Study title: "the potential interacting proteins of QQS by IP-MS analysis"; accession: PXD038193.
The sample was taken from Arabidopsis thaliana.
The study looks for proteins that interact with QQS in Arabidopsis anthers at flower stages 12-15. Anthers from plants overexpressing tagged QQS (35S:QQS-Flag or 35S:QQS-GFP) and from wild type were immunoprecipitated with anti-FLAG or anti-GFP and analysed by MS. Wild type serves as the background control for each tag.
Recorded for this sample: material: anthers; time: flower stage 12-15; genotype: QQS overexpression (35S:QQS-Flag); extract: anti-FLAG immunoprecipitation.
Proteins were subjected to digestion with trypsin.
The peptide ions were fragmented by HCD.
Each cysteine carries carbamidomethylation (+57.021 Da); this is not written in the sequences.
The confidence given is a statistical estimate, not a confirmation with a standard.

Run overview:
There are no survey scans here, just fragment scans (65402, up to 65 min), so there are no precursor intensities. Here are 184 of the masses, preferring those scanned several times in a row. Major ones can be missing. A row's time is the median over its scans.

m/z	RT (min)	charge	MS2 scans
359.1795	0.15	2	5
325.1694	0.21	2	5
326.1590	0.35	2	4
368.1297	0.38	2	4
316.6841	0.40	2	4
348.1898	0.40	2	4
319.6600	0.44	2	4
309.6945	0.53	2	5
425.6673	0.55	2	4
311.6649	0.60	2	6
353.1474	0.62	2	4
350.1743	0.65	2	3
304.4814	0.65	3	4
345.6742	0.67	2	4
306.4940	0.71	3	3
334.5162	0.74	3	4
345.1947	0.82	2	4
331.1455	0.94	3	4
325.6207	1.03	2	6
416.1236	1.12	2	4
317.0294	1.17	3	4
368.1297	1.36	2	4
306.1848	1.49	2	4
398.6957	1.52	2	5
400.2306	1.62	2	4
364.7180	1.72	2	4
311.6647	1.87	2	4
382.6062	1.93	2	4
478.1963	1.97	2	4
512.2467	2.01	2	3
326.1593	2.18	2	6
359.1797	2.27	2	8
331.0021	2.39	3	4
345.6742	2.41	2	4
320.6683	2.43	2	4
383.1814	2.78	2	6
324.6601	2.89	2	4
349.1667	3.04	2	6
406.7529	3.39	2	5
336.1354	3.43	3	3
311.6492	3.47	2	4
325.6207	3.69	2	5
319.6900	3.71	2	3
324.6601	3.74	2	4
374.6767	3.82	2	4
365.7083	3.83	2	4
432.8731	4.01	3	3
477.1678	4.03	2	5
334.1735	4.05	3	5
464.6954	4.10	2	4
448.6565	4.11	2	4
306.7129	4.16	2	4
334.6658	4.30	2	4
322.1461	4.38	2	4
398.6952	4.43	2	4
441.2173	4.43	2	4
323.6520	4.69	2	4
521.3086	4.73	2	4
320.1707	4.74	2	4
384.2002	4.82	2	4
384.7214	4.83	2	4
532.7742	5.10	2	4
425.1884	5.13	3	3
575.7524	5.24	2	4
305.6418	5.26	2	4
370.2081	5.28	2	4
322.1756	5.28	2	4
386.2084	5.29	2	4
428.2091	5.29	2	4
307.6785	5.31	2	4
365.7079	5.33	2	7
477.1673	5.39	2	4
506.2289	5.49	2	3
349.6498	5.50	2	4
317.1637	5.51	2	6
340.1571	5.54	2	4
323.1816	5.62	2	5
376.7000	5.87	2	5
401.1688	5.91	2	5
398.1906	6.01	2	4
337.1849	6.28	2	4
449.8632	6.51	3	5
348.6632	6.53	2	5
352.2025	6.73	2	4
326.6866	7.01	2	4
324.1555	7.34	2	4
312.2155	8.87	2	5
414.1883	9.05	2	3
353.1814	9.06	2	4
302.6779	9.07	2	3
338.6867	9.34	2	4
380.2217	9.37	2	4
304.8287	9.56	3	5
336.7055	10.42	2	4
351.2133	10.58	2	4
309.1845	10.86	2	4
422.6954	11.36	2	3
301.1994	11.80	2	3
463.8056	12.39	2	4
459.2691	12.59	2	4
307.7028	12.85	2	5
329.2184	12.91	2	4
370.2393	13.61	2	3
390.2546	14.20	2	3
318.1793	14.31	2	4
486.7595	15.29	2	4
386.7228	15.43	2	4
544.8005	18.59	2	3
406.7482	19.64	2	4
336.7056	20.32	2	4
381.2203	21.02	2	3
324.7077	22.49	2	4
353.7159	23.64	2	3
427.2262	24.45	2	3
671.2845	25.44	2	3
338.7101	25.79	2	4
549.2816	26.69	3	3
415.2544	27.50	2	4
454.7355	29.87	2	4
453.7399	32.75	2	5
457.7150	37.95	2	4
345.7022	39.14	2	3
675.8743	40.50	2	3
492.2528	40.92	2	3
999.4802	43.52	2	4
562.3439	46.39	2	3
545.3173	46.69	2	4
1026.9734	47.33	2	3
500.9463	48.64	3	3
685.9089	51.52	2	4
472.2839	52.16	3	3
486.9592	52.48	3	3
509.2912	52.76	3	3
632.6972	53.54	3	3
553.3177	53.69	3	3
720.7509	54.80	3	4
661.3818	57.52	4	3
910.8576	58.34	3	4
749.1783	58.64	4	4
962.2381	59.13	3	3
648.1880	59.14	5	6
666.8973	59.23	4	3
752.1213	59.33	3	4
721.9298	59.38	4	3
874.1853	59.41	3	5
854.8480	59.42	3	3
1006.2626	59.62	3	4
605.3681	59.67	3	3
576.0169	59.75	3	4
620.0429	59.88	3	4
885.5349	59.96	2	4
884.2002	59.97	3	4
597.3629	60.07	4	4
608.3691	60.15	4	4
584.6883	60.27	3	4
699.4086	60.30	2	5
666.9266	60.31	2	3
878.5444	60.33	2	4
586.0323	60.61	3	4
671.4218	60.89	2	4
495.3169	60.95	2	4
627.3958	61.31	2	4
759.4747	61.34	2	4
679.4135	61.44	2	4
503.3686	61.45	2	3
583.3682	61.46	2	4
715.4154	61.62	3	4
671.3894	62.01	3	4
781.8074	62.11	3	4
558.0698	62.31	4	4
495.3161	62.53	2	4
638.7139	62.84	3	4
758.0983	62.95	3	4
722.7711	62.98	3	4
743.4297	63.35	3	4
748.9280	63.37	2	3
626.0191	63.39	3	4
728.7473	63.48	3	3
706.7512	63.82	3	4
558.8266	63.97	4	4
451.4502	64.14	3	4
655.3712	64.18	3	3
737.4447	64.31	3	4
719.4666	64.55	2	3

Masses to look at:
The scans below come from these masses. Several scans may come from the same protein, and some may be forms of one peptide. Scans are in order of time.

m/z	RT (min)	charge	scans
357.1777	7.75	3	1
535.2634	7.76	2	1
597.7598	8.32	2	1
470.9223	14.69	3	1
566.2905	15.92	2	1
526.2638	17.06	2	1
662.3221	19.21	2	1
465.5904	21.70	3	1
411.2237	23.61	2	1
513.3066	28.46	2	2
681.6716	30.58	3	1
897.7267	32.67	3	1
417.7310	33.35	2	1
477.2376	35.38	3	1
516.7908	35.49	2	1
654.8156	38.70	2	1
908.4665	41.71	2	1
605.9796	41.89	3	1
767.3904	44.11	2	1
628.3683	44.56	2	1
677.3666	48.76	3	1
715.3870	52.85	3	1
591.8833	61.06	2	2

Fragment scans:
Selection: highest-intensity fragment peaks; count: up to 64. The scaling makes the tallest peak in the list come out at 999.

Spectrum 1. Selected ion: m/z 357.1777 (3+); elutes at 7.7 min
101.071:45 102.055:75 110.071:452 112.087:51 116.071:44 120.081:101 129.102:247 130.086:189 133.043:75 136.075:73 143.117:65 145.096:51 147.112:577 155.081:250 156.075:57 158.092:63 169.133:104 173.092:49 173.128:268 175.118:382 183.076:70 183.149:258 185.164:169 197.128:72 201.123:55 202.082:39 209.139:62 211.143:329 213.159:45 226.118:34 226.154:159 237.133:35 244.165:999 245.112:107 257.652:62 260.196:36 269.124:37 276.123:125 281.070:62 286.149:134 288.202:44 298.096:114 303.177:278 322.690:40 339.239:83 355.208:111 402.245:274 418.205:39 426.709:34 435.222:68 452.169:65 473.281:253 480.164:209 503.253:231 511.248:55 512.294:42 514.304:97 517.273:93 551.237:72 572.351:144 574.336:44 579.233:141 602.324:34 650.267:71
What each peak is: 101.071 [immonium Q], 102.055 [a1], 110.071 [immonium H], 112.087 [immonium R-NH3], 133.043 [immonium C(cam)], 158.092 [y1-NH3], 173.092 [a2], 175.118 [y1], 183.076 [b2-H2O], 286.149 [y2-NH3], 303.177 [y2], 355.208 [y6++], 402.245 [y3], 426.709 [y7-NH3++], 435.222 [y7++], 473.281 [y4], 480.164 [b4-H2O], 572.351 [y5], 579.233 [b5-H2O], 650.267 [b6-H2O]
Peptide call: EACHVAVQR
Confidence: 99%
Other possibilities: n/a
Source protein: L-arabinokinase (ARA1, O23461)

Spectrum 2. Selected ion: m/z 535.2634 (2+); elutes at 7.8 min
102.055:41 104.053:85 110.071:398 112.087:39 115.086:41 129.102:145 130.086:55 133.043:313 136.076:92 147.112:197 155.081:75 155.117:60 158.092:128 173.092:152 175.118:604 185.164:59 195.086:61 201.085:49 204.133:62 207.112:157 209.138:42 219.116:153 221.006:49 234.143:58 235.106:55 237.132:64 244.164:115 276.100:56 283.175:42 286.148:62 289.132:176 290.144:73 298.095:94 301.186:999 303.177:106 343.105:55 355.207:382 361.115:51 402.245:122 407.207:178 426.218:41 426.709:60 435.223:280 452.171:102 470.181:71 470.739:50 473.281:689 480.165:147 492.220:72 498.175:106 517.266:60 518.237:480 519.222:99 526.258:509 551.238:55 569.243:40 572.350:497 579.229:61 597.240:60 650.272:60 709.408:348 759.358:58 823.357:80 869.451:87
Same neutral mass as scan 1, in a different charge state and at about the same time. Recurring here: scan 1's y1, y2, y3, y4, y5, y6++ and y7++.
What each peak is: 102.055 [a1], 110.071 [immonium H], 112.087 [immonium R-NH3], 133.043 [immonium C(cam)], 158.092 [y1-NH3], 173.092 [a2], 175.118 [y1], 201.085 [b2], 209.138 [int HV-CO], 237.132 [int HV], 286.148 [y2-NH3], 298.095 [int CH], 303.177 [y2], 343.105 [b3-H2O], 355.207 [y6++], 361.115 [b3], 402.245 [y3], 426.709 [y7-NH3++], 435.223 [y7++], 470.181 [a4], 470.739 [y8++], 473.281 [y4], 480.165 [b4-H2O], 498.175 [b4], 526.258 [precursor-H2O++], 572.350 [y5], 579.229 [b5-H2O], 597.240 [b5], 650.272 [b6-H2O], 709.408 [y6]
Peptide call: EACHVAVQR
Confidence: 99%
Other possibilities: n/a
Source protein: L-arabinokinase (ARA1, O23461)

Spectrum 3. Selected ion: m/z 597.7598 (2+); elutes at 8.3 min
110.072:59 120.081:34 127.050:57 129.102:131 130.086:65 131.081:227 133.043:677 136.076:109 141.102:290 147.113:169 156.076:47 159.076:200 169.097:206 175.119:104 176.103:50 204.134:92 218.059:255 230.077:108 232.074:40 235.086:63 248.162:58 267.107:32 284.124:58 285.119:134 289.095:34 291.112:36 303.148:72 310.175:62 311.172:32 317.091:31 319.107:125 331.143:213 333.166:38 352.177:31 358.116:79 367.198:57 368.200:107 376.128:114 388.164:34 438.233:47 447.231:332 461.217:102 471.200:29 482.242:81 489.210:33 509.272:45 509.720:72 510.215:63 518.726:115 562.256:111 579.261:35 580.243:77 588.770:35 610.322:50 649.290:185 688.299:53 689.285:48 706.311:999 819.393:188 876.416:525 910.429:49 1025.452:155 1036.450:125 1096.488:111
What each peak is: 131.081 [a2], 133.043 [immonium C(cam)], 159.076 [b2], 175.119 [y1], 218.059 [int CG], 232.074 [int AC], 289.095 [int ACG], 291.112 [a3], 319.107 [b3], 331.143 [int CGL], 358.116 [b4-H2O], 376.128 [b4], 388.164 [int CGLG], 447.231 [y4], 461.217 [a5], 471.200 [b5-H2O], 489.210 [b5], 509.720 [y10-H2O++], 510.215 [y10-NH3++], 518.726 [y10++], 562.256 [y5], 649.290 [y6], 688.299 [y7-H2O], 689.285 [y7-NH3], 706.311 [y7], 819.393 [y8], 876.416 [y9], 1036.450 [y10]
Peptide call: SACGLGSDGTNR
Confidence: 99%
Other possibilities: n/a
Source protein: L-arabinokinase (ARA1, O23461)

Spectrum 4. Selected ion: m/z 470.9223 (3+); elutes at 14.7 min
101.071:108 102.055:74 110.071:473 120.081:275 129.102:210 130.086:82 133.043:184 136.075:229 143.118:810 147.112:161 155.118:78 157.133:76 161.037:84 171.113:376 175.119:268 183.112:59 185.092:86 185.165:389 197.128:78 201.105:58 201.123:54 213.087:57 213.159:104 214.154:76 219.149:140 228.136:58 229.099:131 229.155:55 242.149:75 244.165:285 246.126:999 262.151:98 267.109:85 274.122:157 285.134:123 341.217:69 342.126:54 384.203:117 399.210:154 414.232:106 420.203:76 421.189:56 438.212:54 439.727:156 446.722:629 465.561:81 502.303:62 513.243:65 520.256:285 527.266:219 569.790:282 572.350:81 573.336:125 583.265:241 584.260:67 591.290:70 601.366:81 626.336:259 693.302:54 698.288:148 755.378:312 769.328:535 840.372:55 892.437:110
What each peak is: 101.071 [immonium Q], 110.071 [immonium H], 129.102 [y1-H2O], 130.086 [y1-NH3], 147.112 [y1], 185.165 [a2], 213.159 [b2], 341.217 [b3], 421.189 [y7-NH3++], 527.266 [y9-NH3++], 591.290 [y10-NH3++]
Peptide call: LVQLVQGM[Oxidation]QHNK
Confidence: 90%
Other possibilities: n/a
Source protein: L-arabinokinase (ARA1, O23461)

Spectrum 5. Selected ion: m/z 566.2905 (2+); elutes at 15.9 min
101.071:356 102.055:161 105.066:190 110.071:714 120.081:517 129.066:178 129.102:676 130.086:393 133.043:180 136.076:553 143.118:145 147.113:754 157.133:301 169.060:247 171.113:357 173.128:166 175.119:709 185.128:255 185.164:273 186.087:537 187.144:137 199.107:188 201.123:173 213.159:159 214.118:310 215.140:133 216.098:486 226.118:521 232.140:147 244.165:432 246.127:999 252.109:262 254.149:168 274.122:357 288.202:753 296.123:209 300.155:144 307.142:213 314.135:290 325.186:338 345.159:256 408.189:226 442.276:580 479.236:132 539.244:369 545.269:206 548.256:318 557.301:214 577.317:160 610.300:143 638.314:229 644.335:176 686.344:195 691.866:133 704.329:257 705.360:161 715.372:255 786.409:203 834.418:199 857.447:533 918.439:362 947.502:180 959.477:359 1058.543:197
What each peak is: 102.055 [immonium E], 129.102 [y1-H2O], 130.086 [y1-NH3], 133.043 [immonium C(cam)], 147.113 [y1], 173.128 [a2], 201.123 [b2], 307.142 [y2], 408.189 [y3]
Peptide call: SLPIEPSTCK
Confidence: 70%
Other possibilities: n/a
Source protein: B3 domain-containing protein REM13 (REM13, P0CAP5), if the peptide is right

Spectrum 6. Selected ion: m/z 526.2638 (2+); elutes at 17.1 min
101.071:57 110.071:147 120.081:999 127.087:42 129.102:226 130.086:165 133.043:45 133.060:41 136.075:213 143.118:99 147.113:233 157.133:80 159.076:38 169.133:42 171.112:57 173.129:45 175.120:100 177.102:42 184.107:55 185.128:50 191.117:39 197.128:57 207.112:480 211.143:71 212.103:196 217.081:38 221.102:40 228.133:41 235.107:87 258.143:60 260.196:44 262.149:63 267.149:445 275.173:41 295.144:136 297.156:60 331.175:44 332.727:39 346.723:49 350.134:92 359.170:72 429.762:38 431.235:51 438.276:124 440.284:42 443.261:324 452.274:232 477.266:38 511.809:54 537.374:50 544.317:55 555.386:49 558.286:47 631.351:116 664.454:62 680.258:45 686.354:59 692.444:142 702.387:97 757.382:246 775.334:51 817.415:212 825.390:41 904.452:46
What each peak is: 101.071 [immonium Q], 120.081 [immonium F], 129.102 [y1-H2O], 130.086 [y1-NH3], 147.113 [y1], 258.143 [y2-NH3], 267.149 [a2], 275.173 [y2], 295.144 [b2], 297.156 [int PAQ], 443.261 [y4], 558.286 [y5], 757.382 [y7], 904.452 [y8]
Peptide call: FFAQDPAQK
Confidence: 99%
Other possibilities: n/a
Source protein: L-arabinokinase (ARA1, O23461)

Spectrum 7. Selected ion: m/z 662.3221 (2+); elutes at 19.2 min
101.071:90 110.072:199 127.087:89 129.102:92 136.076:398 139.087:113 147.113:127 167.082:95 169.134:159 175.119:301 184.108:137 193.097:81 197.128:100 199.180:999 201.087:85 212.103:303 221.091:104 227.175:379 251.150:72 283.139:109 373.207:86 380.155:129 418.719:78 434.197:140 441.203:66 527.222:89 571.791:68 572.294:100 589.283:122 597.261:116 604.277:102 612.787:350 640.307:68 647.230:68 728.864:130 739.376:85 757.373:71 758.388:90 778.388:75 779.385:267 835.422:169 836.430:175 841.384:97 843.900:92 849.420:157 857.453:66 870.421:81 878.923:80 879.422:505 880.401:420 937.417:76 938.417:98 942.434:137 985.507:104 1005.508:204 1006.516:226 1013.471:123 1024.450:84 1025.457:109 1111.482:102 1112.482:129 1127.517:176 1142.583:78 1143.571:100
What each peak is: 129.102 [y1-H2O], 136.076 [immonium Y], 147.113 [y1], 169.134 [a2], 197.128 [b2], 604.277 [y11-NH3++], 612.787 [y11++], 640.307 [y5], 841.384 [y7], 942.434 [y8], 1013.471 [y9], 1127.517 [y10]
Peptide call: VPNATNSLCGYK
Confidence: 99%
Other possibilities: n/a
Source protein: hypothetical protein (AT9943_LOCUS8433, A0A7G2EF98)

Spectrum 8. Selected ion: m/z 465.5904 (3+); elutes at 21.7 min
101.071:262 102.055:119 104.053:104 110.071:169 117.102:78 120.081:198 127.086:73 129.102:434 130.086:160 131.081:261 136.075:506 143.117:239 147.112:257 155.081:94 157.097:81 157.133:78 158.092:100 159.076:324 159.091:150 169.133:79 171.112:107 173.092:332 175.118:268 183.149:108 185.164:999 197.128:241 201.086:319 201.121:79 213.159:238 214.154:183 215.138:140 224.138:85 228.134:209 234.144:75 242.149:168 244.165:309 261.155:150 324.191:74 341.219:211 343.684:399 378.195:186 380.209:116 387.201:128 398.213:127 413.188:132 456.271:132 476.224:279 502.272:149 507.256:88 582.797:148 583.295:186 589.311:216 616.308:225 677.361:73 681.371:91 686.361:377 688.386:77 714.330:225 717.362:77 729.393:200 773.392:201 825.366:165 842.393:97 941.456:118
Compared with scan 4, this peptide measures about 16.00 Da lighter. Shared peaks include that scan's b2, b3 and y1.
What each peak is: 101.071 [immonium Q], 104.053 [immonium M], 110.071 [immonium H], 129.102 [y1-H2O], 130.086 [y1-NH3], 131.081 [y2++], 147.112 [y1], 185.164 [a2], 213.159 [b2], 261.155 [y2], 324.191 [b3-NH3], 341.219 [b3], 398.213 [y3], 413.188 [y7-NH3++], 583.295 [y10-NH3++], 714.330 [y6], 825.366 [y7-NH3], 842.393 [y7], 941.456 [y8]
Peptide call: LVQLVQGMQHNK
Confidence: 98%
Other possibilities: n/a
Source protein: L-arabinokinase (ARA1, O23461)
Probably co-isolated: SASPIWDR, 2+, precursor 466.24. Ions: 159.076 [b2], 175.118 [y1], 476.224 [y3], 589.311 [y4], 686.361 [y5], 773.392 [y6]

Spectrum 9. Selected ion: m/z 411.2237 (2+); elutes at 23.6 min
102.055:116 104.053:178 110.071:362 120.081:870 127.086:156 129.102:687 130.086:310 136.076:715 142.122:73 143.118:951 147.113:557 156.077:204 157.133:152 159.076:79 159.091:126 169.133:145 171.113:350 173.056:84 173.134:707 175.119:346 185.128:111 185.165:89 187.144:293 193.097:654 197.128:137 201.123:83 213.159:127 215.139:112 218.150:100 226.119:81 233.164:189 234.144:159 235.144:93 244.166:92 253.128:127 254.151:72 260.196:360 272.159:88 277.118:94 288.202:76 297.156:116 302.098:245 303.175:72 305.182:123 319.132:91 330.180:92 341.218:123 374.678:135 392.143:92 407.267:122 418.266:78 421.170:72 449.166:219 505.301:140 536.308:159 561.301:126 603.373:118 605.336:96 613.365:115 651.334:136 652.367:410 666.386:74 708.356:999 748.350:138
What each peak is: 102.055 [immonium E], 120.081 [immonium F], 129.102 [y1-H2O], 130.086 [y1-NH3], 143.118 [a2], 147.113 [y1], 171.113 [b2], 260.196 [y2], 302.098 [int GDE], 392.143 [int DEF], 407.267 [y3], 449.166 [int GDEF], 536.308 [y4], 651.334 [y5], 708.356 [y6]
Peptide call: IGDEFLK
Confidence: 99%
Other possibilities: n/a
Source protein: DNA-directed RNA polymerase II subunit 4 (NRPB4, O48890)

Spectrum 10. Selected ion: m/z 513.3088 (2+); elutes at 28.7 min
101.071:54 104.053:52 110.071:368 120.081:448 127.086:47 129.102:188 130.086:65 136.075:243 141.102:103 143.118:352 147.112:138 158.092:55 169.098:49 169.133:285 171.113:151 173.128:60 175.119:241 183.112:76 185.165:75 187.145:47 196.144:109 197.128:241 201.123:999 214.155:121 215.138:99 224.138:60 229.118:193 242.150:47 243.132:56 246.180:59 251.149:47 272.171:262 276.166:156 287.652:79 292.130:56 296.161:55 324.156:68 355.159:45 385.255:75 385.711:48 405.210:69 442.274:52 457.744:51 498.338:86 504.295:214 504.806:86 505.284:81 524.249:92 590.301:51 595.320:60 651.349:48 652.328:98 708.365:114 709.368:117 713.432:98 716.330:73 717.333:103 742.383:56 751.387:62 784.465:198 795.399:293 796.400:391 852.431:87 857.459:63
What each peak is: 101.071 [a1], 158.092 [y1-NH3], 175.119 [y1], 214.155 [a2], 224.138 [b2-H2O], 242.150 [b2], 272.171 [y2], 296.161 [b3-NH3], 385.255 [y3], 498.338 [y4], 713.432 [y6], 784.465 [y7]
Peptide call: QLASQLIPR
Confidence: 99%
Other possibilities: n/a
Source protein: hypothetical protein (AT9943_LOCUS8433, A0A7G2EF98)
Probably co-isolated: DLSGFVETR, 2+, precursor 512.26. Ions: 229.118 [b2], 276.166 [y2], 405.210 [y3], 651.349 [y5], 708.365 [y6], 795.399 [y7]

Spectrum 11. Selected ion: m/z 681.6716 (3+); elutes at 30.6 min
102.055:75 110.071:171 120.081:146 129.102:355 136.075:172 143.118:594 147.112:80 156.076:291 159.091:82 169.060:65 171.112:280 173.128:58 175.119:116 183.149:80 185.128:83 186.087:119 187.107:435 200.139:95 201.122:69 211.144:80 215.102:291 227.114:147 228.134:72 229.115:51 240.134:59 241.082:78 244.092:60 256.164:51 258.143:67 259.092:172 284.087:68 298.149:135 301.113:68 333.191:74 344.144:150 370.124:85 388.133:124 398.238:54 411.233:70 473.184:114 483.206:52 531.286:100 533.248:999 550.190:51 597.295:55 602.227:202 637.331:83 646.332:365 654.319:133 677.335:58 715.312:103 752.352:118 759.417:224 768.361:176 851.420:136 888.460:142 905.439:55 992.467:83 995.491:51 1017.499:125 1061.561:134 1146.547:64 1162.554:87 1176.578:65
What each peak is: 102.055 [immonium E], 110.071 [immonium H], 136.075 [immonium Y], 143.118 [a2], 156.076 [y1], 171.112 [b2], 227.114 [y2], 228.134 [int GGI], 240.134 [b3-H2O], 244.092 [int EGG], 256.164 [int IAA], 258.143 [b3], 298.149 [y3], 411.233 [y4], 597.295 [y6], 654.319 [y7], 715.312 [y14-H2O++], 768.361 [y8], 995.491 [y11], 1162.554 [b11]
Peptide call: AVSLKPCYEGGINGGEIAAH
Confidence: 99%
Other possibilities: n/a
Source protein: L-arabinokinase (ARA1, O23461)

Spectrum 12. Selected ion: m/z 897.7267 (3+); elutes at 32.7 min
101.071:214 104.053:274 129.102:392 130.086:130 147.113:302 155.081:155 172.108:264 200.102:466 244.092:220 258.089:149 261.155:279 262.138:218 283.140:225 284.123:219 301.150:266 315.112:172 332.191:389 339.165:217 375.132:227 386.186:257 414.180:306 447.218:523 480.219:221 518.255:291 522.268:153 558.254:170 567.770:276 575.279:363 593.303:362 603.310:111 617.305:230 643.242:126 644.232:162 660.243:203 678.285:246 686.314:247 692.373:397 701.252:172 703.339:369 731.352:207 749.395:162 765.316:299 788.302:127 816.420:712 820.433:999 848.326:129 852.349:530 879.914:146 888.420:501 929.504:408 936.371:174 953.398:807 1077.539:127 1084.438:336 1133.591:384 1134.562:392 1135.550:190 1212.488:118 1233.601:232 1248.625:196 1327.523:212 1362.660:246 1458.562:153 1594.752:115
What each peak is: 101.071 [immonium Q], 104.053 [immonium M], 129.102 [y1-H2O], 130.086 [y1-NH3], 147.113 [y1], 244.092 [int EN], 258.089 [int PC], 261.155 [y2], 315.112 [int PCG], 332.191 [y3], 375.132 [int MDQ], 414.180 [int PCGV], 480.219 [b4], 518.255 [y5], 567.770 [b11++], 593.303 [b5], 617.305 [b12++], 660.243 [int PCGVMD], 678.285 [y6], 692.373 [b6], 749.395 [b7], 765.316 [y7], 820.433 [b8], 852.349 [y8], 936.371 [y17++], 953.398 [y9], 1084.438 [y10], 1212.488 [y11], 1233.601 [b12], 1327.523 [y12], 1458.562 [y13]
Peptide call: VENHIVGAPCGVMDQMTSSCGEANK
Confidence: 99%
Other possibilities: n/a
Source protein: L-arabinokinase (ARA1, O23461)
Probably co-isolated: QATMNDGFILQQGQDK, 2+, precursor 897.43. Ions: 200.102 [b2], 262.138 [y2], 301.150 [b3], 447.218 [y4], 575.279 [y5], 703.339 [y6], 816.420 [y7], 929.504 [y8], 1133.591 [y10], 1248.625 [y11], 1362.660 [y12], 1594.752 [y14]

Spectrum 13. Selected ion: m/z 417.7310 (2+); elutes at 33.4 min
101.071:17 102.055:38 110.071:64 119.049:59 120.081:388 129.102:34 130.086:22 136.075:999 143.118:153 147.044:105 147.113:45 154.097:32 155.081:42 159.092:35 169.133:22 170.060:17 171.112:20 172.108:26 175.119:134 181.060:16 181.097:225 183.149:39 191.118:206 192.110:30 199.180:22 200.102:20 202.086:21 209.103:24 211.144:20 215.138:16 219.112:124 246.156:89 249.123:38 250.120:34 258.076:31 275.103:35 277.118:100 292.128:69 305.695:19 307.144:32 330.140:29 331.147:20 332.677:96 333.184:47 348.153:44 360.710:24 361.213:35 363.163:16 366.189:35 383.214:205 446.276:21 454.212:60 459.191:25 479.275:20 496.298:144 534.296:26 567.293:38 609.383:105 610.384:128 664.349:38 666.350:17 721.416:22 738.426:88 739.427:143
What each peak is: 120.081 [immonium F], 129.102 [y1-H2O], 130.086 [y1-NH3], 143.118 [a2], 147.113 [y1], 171.112 [b2], 307.144 [y2], 332.677 [y5++], 454.212 [y3], 567.293 [y4], 664.349 [y5]
Peptide call: GLPLFCK
Confidence: 90%
Other possibilities: GIIPFCK - 5%
More than one sequence is compatible with the scan.
Source protein: hypothetical protein (AT9943_LOCUS8433, A0A7G2EF98)

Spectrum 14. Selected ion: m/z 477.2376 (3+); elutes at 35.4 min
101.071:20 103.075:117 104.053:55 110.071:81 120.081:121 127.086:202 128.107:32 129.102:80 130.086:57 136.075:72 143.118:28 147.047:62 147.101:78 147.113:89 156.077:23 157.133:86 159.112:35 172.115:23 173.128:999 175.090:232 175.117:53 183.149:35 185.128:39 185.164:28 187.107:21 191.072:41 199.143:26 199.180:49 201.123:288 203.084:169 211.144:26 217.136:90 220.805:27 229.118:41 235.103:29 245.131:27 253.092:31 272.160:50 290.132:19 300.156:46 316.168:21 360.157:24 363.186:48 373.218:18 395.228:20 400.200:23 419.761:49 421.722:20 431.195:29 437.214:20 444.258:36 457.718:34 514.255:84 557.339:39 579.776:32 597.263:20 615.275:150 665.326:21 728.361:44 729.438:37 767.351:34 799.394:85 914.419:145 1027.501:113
What each peak is: 104.053 [immonium M], 110.071 [immonium H], 129.102 [y1-H2O], 130.086 [y1-NH3], 147.113 [y1], 157.133 [int LA-CO], 173.128 [a2], 175.090 [int AM-CO], 185.128 [int LA], 201.123 [b2], 203.084 [int AM], 217.136 [int ML-CO], 229.118 [int LD], 245.131 [int ML], 253.092 [int HD], 272.160 [b3], 300.156 [int LDA], 316.168 [int LAM], 360.157 [int MLD], 363.186 [y3], 400.200 [y7++], 431.195 [int AMLD], 437.214 [int DAIH], 457.718 [y8++], 514.255 [y9++], 579.776 [y10++], 597.263 [y5-H2O], 615.275 [y5], 728.361 [y6], 799.394 [y7], 914.419 [y8], 1027.501 [y9]
Peptide call: SLAMLDAIHDSEK
Confidence: 99%
Other possibilities: n/a
Source protein: L-arabinokinase (ARA1, O23461)

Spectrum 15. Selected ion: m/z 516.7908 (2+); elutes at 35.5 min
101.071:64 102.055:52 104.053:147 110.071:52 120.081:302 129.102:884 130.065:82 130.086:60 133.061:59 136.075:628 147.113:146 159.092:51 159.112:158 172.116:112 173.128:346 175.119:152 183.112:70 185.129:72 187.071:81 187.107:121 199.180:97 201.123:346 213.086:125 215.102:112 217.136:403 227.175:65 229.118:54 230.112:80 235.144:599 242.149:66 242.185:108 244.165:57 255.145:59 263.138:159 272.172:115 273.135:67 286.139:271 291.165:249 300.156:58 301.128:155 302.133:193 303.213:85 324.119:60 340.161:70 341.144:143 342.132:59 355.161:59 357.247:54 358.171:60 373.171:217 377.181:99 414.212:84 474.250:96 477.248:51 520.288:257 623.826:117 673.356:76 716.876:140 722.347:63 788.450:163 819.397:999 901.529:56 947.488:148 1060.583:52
What each peak is: 104.053 [immonium M], 129.102 [y1-H2O], 130.086 [y1-NH3], 147.113 [y1], 217.136 [a2], 788.450 [y7], 901.529 [y8]
Peptide call: MLNDLSLVK
Confidence: 90%
Other possibilities: n/a
Source protein: DNA-directed RNA polymerase II subunit 4 (NRPB4, O48890)

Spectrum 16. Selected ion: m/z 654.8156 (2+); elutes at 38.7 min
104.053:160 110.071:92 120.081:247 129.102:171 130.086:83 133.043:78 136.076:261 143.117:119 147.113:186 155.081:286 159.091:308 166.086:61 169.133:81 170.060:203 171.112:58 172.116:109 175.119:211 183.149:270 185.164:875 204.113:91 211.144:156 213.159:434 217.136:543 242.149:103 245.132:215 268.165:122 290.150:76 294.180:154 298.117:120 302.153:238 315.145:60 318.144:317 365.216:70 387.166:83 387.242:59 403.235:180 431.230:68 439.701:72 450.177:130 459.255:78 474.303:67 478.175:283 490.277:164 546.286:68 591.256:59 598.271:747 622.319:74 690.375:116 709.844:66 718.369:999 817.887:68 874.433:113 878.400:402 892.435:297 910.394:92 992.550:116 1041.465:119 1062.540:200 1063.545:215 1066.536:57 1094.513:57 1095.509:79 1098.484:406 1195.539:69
What each peak is: 104.053 [immonium M], 120.081 [immonium F], 133.043 [immonium C(cam)], 136.076 [immonium Y], 175.119 [y1], 183.149 [a2], 211.144 [b2], 268.165 [b3], 318.144 [int PGY], 403.235 [a4], 431.230 [b4], 439.701 [y7++], 478.175 [int PGYC], 490.277 [y4], 591.256 [b5], 598.271 [y10++], 718.369 [y6], 878.400 [y7], 1041.465 [y8], 1098.484 [y9], 1195.539 [y10]
Peptide call: LPGYCPMPAFR
Confidence: 99%
Other possibilities: n/a
Source protein: L-arabinokinase (ARA1, O23461)
Probably co-isolated: MLGISDTDLVSR, 2+, precursor 653.84. Ions: 245.132 [b2], 302.153 [b3], 474.303 [y4], 690.375 [y6], 892.435 [y8], 1062.540 [y10]

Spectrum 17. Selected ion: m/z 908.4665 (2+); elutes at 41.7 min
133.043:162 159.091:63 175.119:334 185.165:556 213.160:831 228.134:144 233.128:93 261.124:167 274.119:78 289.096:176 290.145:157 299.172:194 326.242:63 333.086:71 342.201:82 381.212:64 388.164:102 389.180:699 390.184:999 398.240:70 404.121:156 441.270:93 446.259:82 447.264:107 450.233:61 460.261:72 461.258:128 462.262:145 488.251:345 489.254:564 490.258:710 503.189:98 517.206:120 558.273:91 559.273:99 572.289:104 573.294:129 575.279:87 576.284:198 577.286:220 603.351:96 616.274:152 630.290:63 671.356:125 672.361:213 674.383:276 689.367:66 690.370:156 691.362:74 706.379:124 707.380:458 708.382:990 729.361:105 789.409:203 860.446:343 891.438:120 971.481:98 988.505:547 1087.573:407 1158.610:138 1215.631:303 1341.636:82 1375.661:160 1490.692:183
What each peak is: 133.043 [immonium C(cam)], 175.119 [y1], 185.165 [a2], 213.160 [b2], 228.134 [int GAV], 289.096 [int CGA], 290.145 [y2], 299.172 [int AVQ], 326.242 [b3], 333.086 [int DCG], 342.201 [int LLD], 388.164 [int CGAV], 404.121 [int DCGA], 441.270 [b4], 490.258 [y4], 603.351 [y5], 674.383 [y6], 729.361 [b7], 789.409 [y7], 860.446 [y8], 971.481 [y9-NH3], 988.505 [y9], 1087.573 [y10], 1158.610 [y11], 1215.631 [y12], 1375.661 [y13], 1490.692 [y14]
Peptide call: VLLDCGAVQADALTVDR
Confidence: 99%
Other possibilities: n/a
Source protein: L-arabinokinase (ARA1, O23461)

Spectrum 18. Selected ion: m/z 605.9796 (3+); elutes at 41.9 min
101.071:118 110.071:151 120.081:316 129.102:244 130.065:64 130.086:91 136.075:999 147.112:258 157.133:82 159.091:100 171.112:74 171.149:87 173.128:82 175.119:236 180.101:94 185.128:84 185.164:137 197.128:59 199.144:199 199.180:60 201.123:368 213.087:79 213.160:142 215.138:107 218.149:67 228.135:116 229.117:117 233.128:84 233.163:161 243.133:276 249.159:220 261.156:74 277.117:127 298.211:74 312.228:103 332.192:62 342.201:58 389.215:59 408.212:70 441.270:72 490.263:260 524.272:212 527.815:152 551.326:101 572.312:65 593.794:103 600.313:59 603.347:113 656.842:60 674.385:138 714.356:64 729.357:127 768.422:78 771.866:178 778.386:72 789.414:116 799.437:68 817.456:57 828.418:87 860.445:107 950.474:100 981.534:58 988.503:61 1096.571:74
The same neutral mass as scan 17, at another charge and at about the same time. The peaks in common include scan 17's b7, y1, y4, y5, y6, y7, y8 and y9.
What each peak is: 101.071 [immonium Q], 175.119 [y1], 185.164 [a2], 213.160 [b2], 228.135 [int GAV], 342.201 [int LLD], 389.215 [y3], 441.270 [b4], 490.263 [y4], 600.313 [precursor-NH3+++], 603.347 [y5], 674.385 [y6], 729.357 [b7], 789.414 [y7], 828.418 [b8], 860.445 [y8], 988.503 [y9]
Peptide call: VLLDCGAVQADALTVDR
Confidence: 99%
Other possibilities: n/a
Source protein: L-arabinokinase (ARA1, O23461)

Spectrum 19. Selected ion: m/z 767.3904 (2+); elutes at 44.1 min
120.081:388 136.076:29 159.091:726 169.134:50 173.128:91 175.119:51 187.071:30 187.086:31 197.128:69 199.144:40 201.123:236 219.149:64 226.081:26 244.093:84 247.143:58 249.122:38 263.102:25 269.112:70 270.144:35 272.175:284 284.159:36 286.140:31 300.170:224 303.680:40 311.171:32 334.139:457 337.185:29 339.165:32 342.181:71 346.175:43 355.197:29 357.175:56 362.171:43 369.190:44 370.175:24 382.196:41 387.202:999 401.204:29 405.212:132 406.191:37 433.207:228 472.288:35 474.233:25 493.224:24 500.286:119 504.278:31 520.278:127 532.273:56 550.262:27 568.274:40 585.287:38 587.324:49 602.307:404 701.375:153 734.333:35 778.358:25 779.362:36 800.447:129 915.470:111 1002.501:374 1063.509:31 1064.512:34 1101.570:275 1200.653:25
What each peak is: 120.081 [immonium F], 175.119 [y1], 187.071 [b2], 334.139 [b3], 362.171 [int DFV], 401.204 [int VVSD], 405.212 [a4], 433.207 [b4], 504.278 [a5], 532.273 [b5], 602.307 [y5], 701.375 [y6], 734.333 [b7], 800.447 [y7], 915.470 [y8], 1002.501 [y9], 1101.570 [y10]
Peptide call: ADFVVSDVVPVACR
Confidence: 99%
Other possibilities: n/a
Source protein: L-arabinokinase (ARA1, O23461)

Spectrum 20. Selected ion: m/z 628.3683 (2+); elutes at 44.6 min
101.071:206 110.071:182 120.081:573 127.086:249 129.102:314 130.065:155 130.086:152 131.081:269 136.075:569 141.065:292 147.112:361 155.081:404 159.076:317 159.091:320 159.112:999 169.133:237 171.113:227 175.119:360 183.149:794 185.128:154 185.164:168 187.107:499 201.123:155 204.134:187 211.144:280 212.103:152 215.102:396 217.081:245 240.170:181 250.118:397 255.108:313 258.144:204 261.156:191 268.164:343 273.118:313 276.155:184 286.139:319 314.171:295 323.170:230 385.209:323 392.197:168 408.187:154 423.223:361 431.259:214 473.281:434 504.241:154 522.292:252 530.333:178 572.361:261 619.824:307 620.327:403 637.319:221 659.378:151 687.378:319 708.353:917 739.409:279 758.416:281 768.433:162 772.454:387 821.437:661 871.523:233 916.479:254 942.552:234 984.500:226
What each peak is: 129.102 [y1-H2O], 130.086 [y1-NH3], 147.112 [y1], 187.107 [a2], 204.134 [y2], 215.102 [b2], 261.156 [y3], 314.171 [b3], 385.209 [b4], 431.259 [y5], 530.333 [y6], 659.378 [y7], 772.454 [y8], 871.523 [y9], 942.552 [y10]
Peptide call: VDVAVIEVGLGGK
Confidence: 99%
Other possibilities: n/a
Source protein: Folylpolyglutamate synthase (FPGS2, F4J2K2)
Probably co-isolated: GPIIFNPPQSAADVAQVR, 3+, precursor 627.34. Ions: 155.081 [b2], 175.119 [y1], 268.164 [b3], 473.281 [y4], 687.378 [y6], 739.409 [b7], 758.416 [y7], 916.479 [y9]

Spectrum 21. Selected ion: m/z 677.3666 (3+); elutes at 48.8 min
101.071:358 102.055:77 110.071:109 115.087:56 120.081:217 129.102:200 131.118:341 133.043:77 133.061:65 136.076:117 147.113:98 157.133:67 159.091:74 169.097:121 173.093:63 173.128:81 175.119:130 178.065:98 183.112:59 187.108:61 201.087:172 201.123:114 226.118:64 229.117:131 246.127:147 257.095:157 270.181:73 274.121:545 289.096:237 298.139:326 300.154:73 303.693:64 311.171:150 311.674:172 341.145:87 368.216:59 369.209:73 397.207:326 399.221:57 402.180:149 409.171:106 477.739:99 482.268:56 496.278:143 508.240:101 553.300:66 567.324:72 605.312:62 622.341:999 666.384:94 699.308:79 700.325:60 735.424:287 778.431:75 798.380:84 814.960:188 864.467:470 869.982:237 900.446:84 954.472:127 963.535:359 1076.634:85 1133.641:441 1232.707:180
What each peak is: 101.071 [immonium Q], 102.055 [immonium E], 110.071 [immonium H], 133.043 [immonium C(cam)], 169.097 [int PA], 173.093 [int AE-CO], 175.119 [y1], 201.087 [int AE], 201.123 [int EV-CO], 226.118 [int QP], 229.117 [int EV], 246.127 [a2], 270.181 [int VGL], 274.121 [b2], 289.096 [int CQ], 298.139 [int PAE], 300.154 [int AEV], 311.674 [y5++], 368.216 [y6++], 397.207 [int PAEV], 399.221 [int AEVV], 402.180 [b3], 482.268 [y8++], 496.278 [int PAEVV], 553.300 [int PAEVVG], 567.324 [y10++], 605.312 [y5-NH3], 622.341 [y5], 699.308 [b6], 735.424 [y6], 798.380 [b7], 814.960 [y15++], 864.467 [y7], 869.982 [y16-H2O++], 954.472 [b9], 963.535 [y8], 1133.641 [y10], 1232.707 [y11]
Peptide call: ICQPAEVVGLVEIPNHVR
Confidence: 99%
Other possibilities: n/a
Source protein: L-arabinokinase (ARA1, O23461)

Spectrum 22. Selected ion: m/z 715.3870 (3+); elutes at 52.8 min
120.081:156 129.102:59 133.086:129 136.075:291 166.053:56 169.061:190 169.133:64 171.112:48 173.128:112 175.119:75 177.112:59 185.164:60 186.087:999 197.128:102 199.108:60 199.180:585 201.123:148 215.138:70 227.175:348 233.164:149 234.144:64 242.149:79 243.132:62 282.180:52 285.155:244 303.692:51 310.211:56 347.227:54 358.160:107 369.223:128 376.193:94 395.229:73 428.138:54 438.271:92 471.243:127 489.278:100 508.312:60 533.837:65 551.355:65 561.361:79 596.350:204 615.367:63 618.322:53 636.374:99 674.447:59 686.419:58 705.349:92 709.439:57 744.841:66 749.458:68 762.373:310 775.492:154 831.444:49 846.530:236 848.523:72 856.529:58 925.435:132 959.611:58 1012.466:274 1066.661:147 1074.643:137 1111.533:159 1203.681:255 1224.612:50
What each peak is: 136.075 [immonium Y], 169.061 [b2-NH3], 175.119 [y1], 186.087 [b2], 285.155 [b3], 310.211 [int PVL], 376.193 [y3], 395.229 [int VPTP], 438.271 [int PVLQ], 489.278 [y4], 508.312 [int PTPVL], 551.355 [int PVLQI], 618.322 [y5], 636.374 [int PTPVLQ], 705.349 [y6], 762.373 [y7], 831.444 [y15++], 925.435 [y8], 1012.466 [y9], 1111.533 [y10], 1224.612 [y11]
Peptide call: GQVPTPVLQIVSYGSEISNR
Confidence: 99%
Other possibilities: n/a
Source protein: L-arabinokinase (ARA1, O23461)

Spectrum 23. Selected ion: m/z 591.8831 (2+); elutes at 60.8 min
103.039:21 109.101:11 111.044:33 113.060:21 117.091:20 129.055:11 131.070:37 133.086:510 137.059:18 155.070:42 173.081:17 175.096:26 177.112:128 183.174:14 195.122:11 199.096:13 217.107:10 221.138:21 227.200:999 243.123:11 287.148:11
What each peak is: none
Peptide call: unidentified

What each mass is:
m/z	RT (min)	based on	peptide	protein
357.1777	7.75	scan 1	EACHVAVQR	ARA1
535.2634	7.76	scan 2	EACHVAVQR	ARA1
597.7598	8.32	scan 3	SACGLGSDGTNR	ARA1
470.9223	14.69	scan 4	LVQLVQGM[Oxidation]QHNK	ARA1
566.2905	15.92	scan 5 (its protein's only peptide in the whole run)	SLPIEPSTCK (uncertain)	REM13, if the peptide is right (rests on one peptide)
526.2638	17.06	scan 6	FFAQDPAQK	ARA1
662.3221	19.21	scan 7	VPNATNSLCGYK	hypothetical protein (A0A7G2EF98)
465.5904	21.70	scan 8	LVQLVQGMQHNK	ARA1
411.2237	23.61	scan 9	IGDEFLK	NRPB4
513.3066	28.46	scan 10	QLASQLIPR	hypothetical protein (A0A7G2EF98)
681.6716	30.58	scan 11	AVSLKPCYEGGINGGEIAAH	ARA1
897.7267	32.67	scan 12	VENHIVGAPCGVMDQMTSSCGEANK	ARA1
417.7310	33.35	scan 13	GLPLFCK	hypothetical protein (A0A7G2EF98)
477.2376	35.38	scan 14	SLAMLDAIHDSEK	ARA1
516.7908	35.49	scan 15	MLNDLSLVK	NRPB4
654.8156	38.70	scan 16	LPGYCPMPAFR	ARA1
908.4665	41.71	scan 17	VLLDCGAVQADALTVDR	ARA1
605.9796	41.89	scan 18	VLLDCGAVQADALTVDR	ARA1
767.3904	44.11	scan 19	ADFVVSDVVPVACR	ARA1
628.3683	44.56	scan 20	VDVAVIEVGLGGK	FPGS2
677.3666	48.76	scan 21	ICQPAEVVGLVEIPNHVR	ARA1
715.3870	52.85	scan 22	GQVPTPVLQIVSYGSEISNR	ARA1
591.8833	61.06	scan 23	unknown	-

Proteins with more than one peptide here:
- Scans 1, 2, 3, 4, 6, 8, 11, 12, 14, 16, 17, 18, 19, 21 and 22: 12 peptides of L-arabinokinase (ARA1, O23461). These scans cover residues 122-138, 169-182, 234-244, 397-416, 514-526, 579-587, 607-626, 652-660, 732-756, 761-778 and 941-964 of its 1039 residues.
- Scans 7, 10 and 13: 3 peptides of hypothetical protein (AT9943_LOCUS8433, A0A7G2EF98). These scans cover residues 50-58, 92-98 and 357-368 of its 1652 residues.
- Scans 9 and 15: 2 peptides of DNA-directed RNA polymerase II subunit 4 (NRPB4, O48890). These scans cover residues 14-20 and 127-135 of its 138 residues.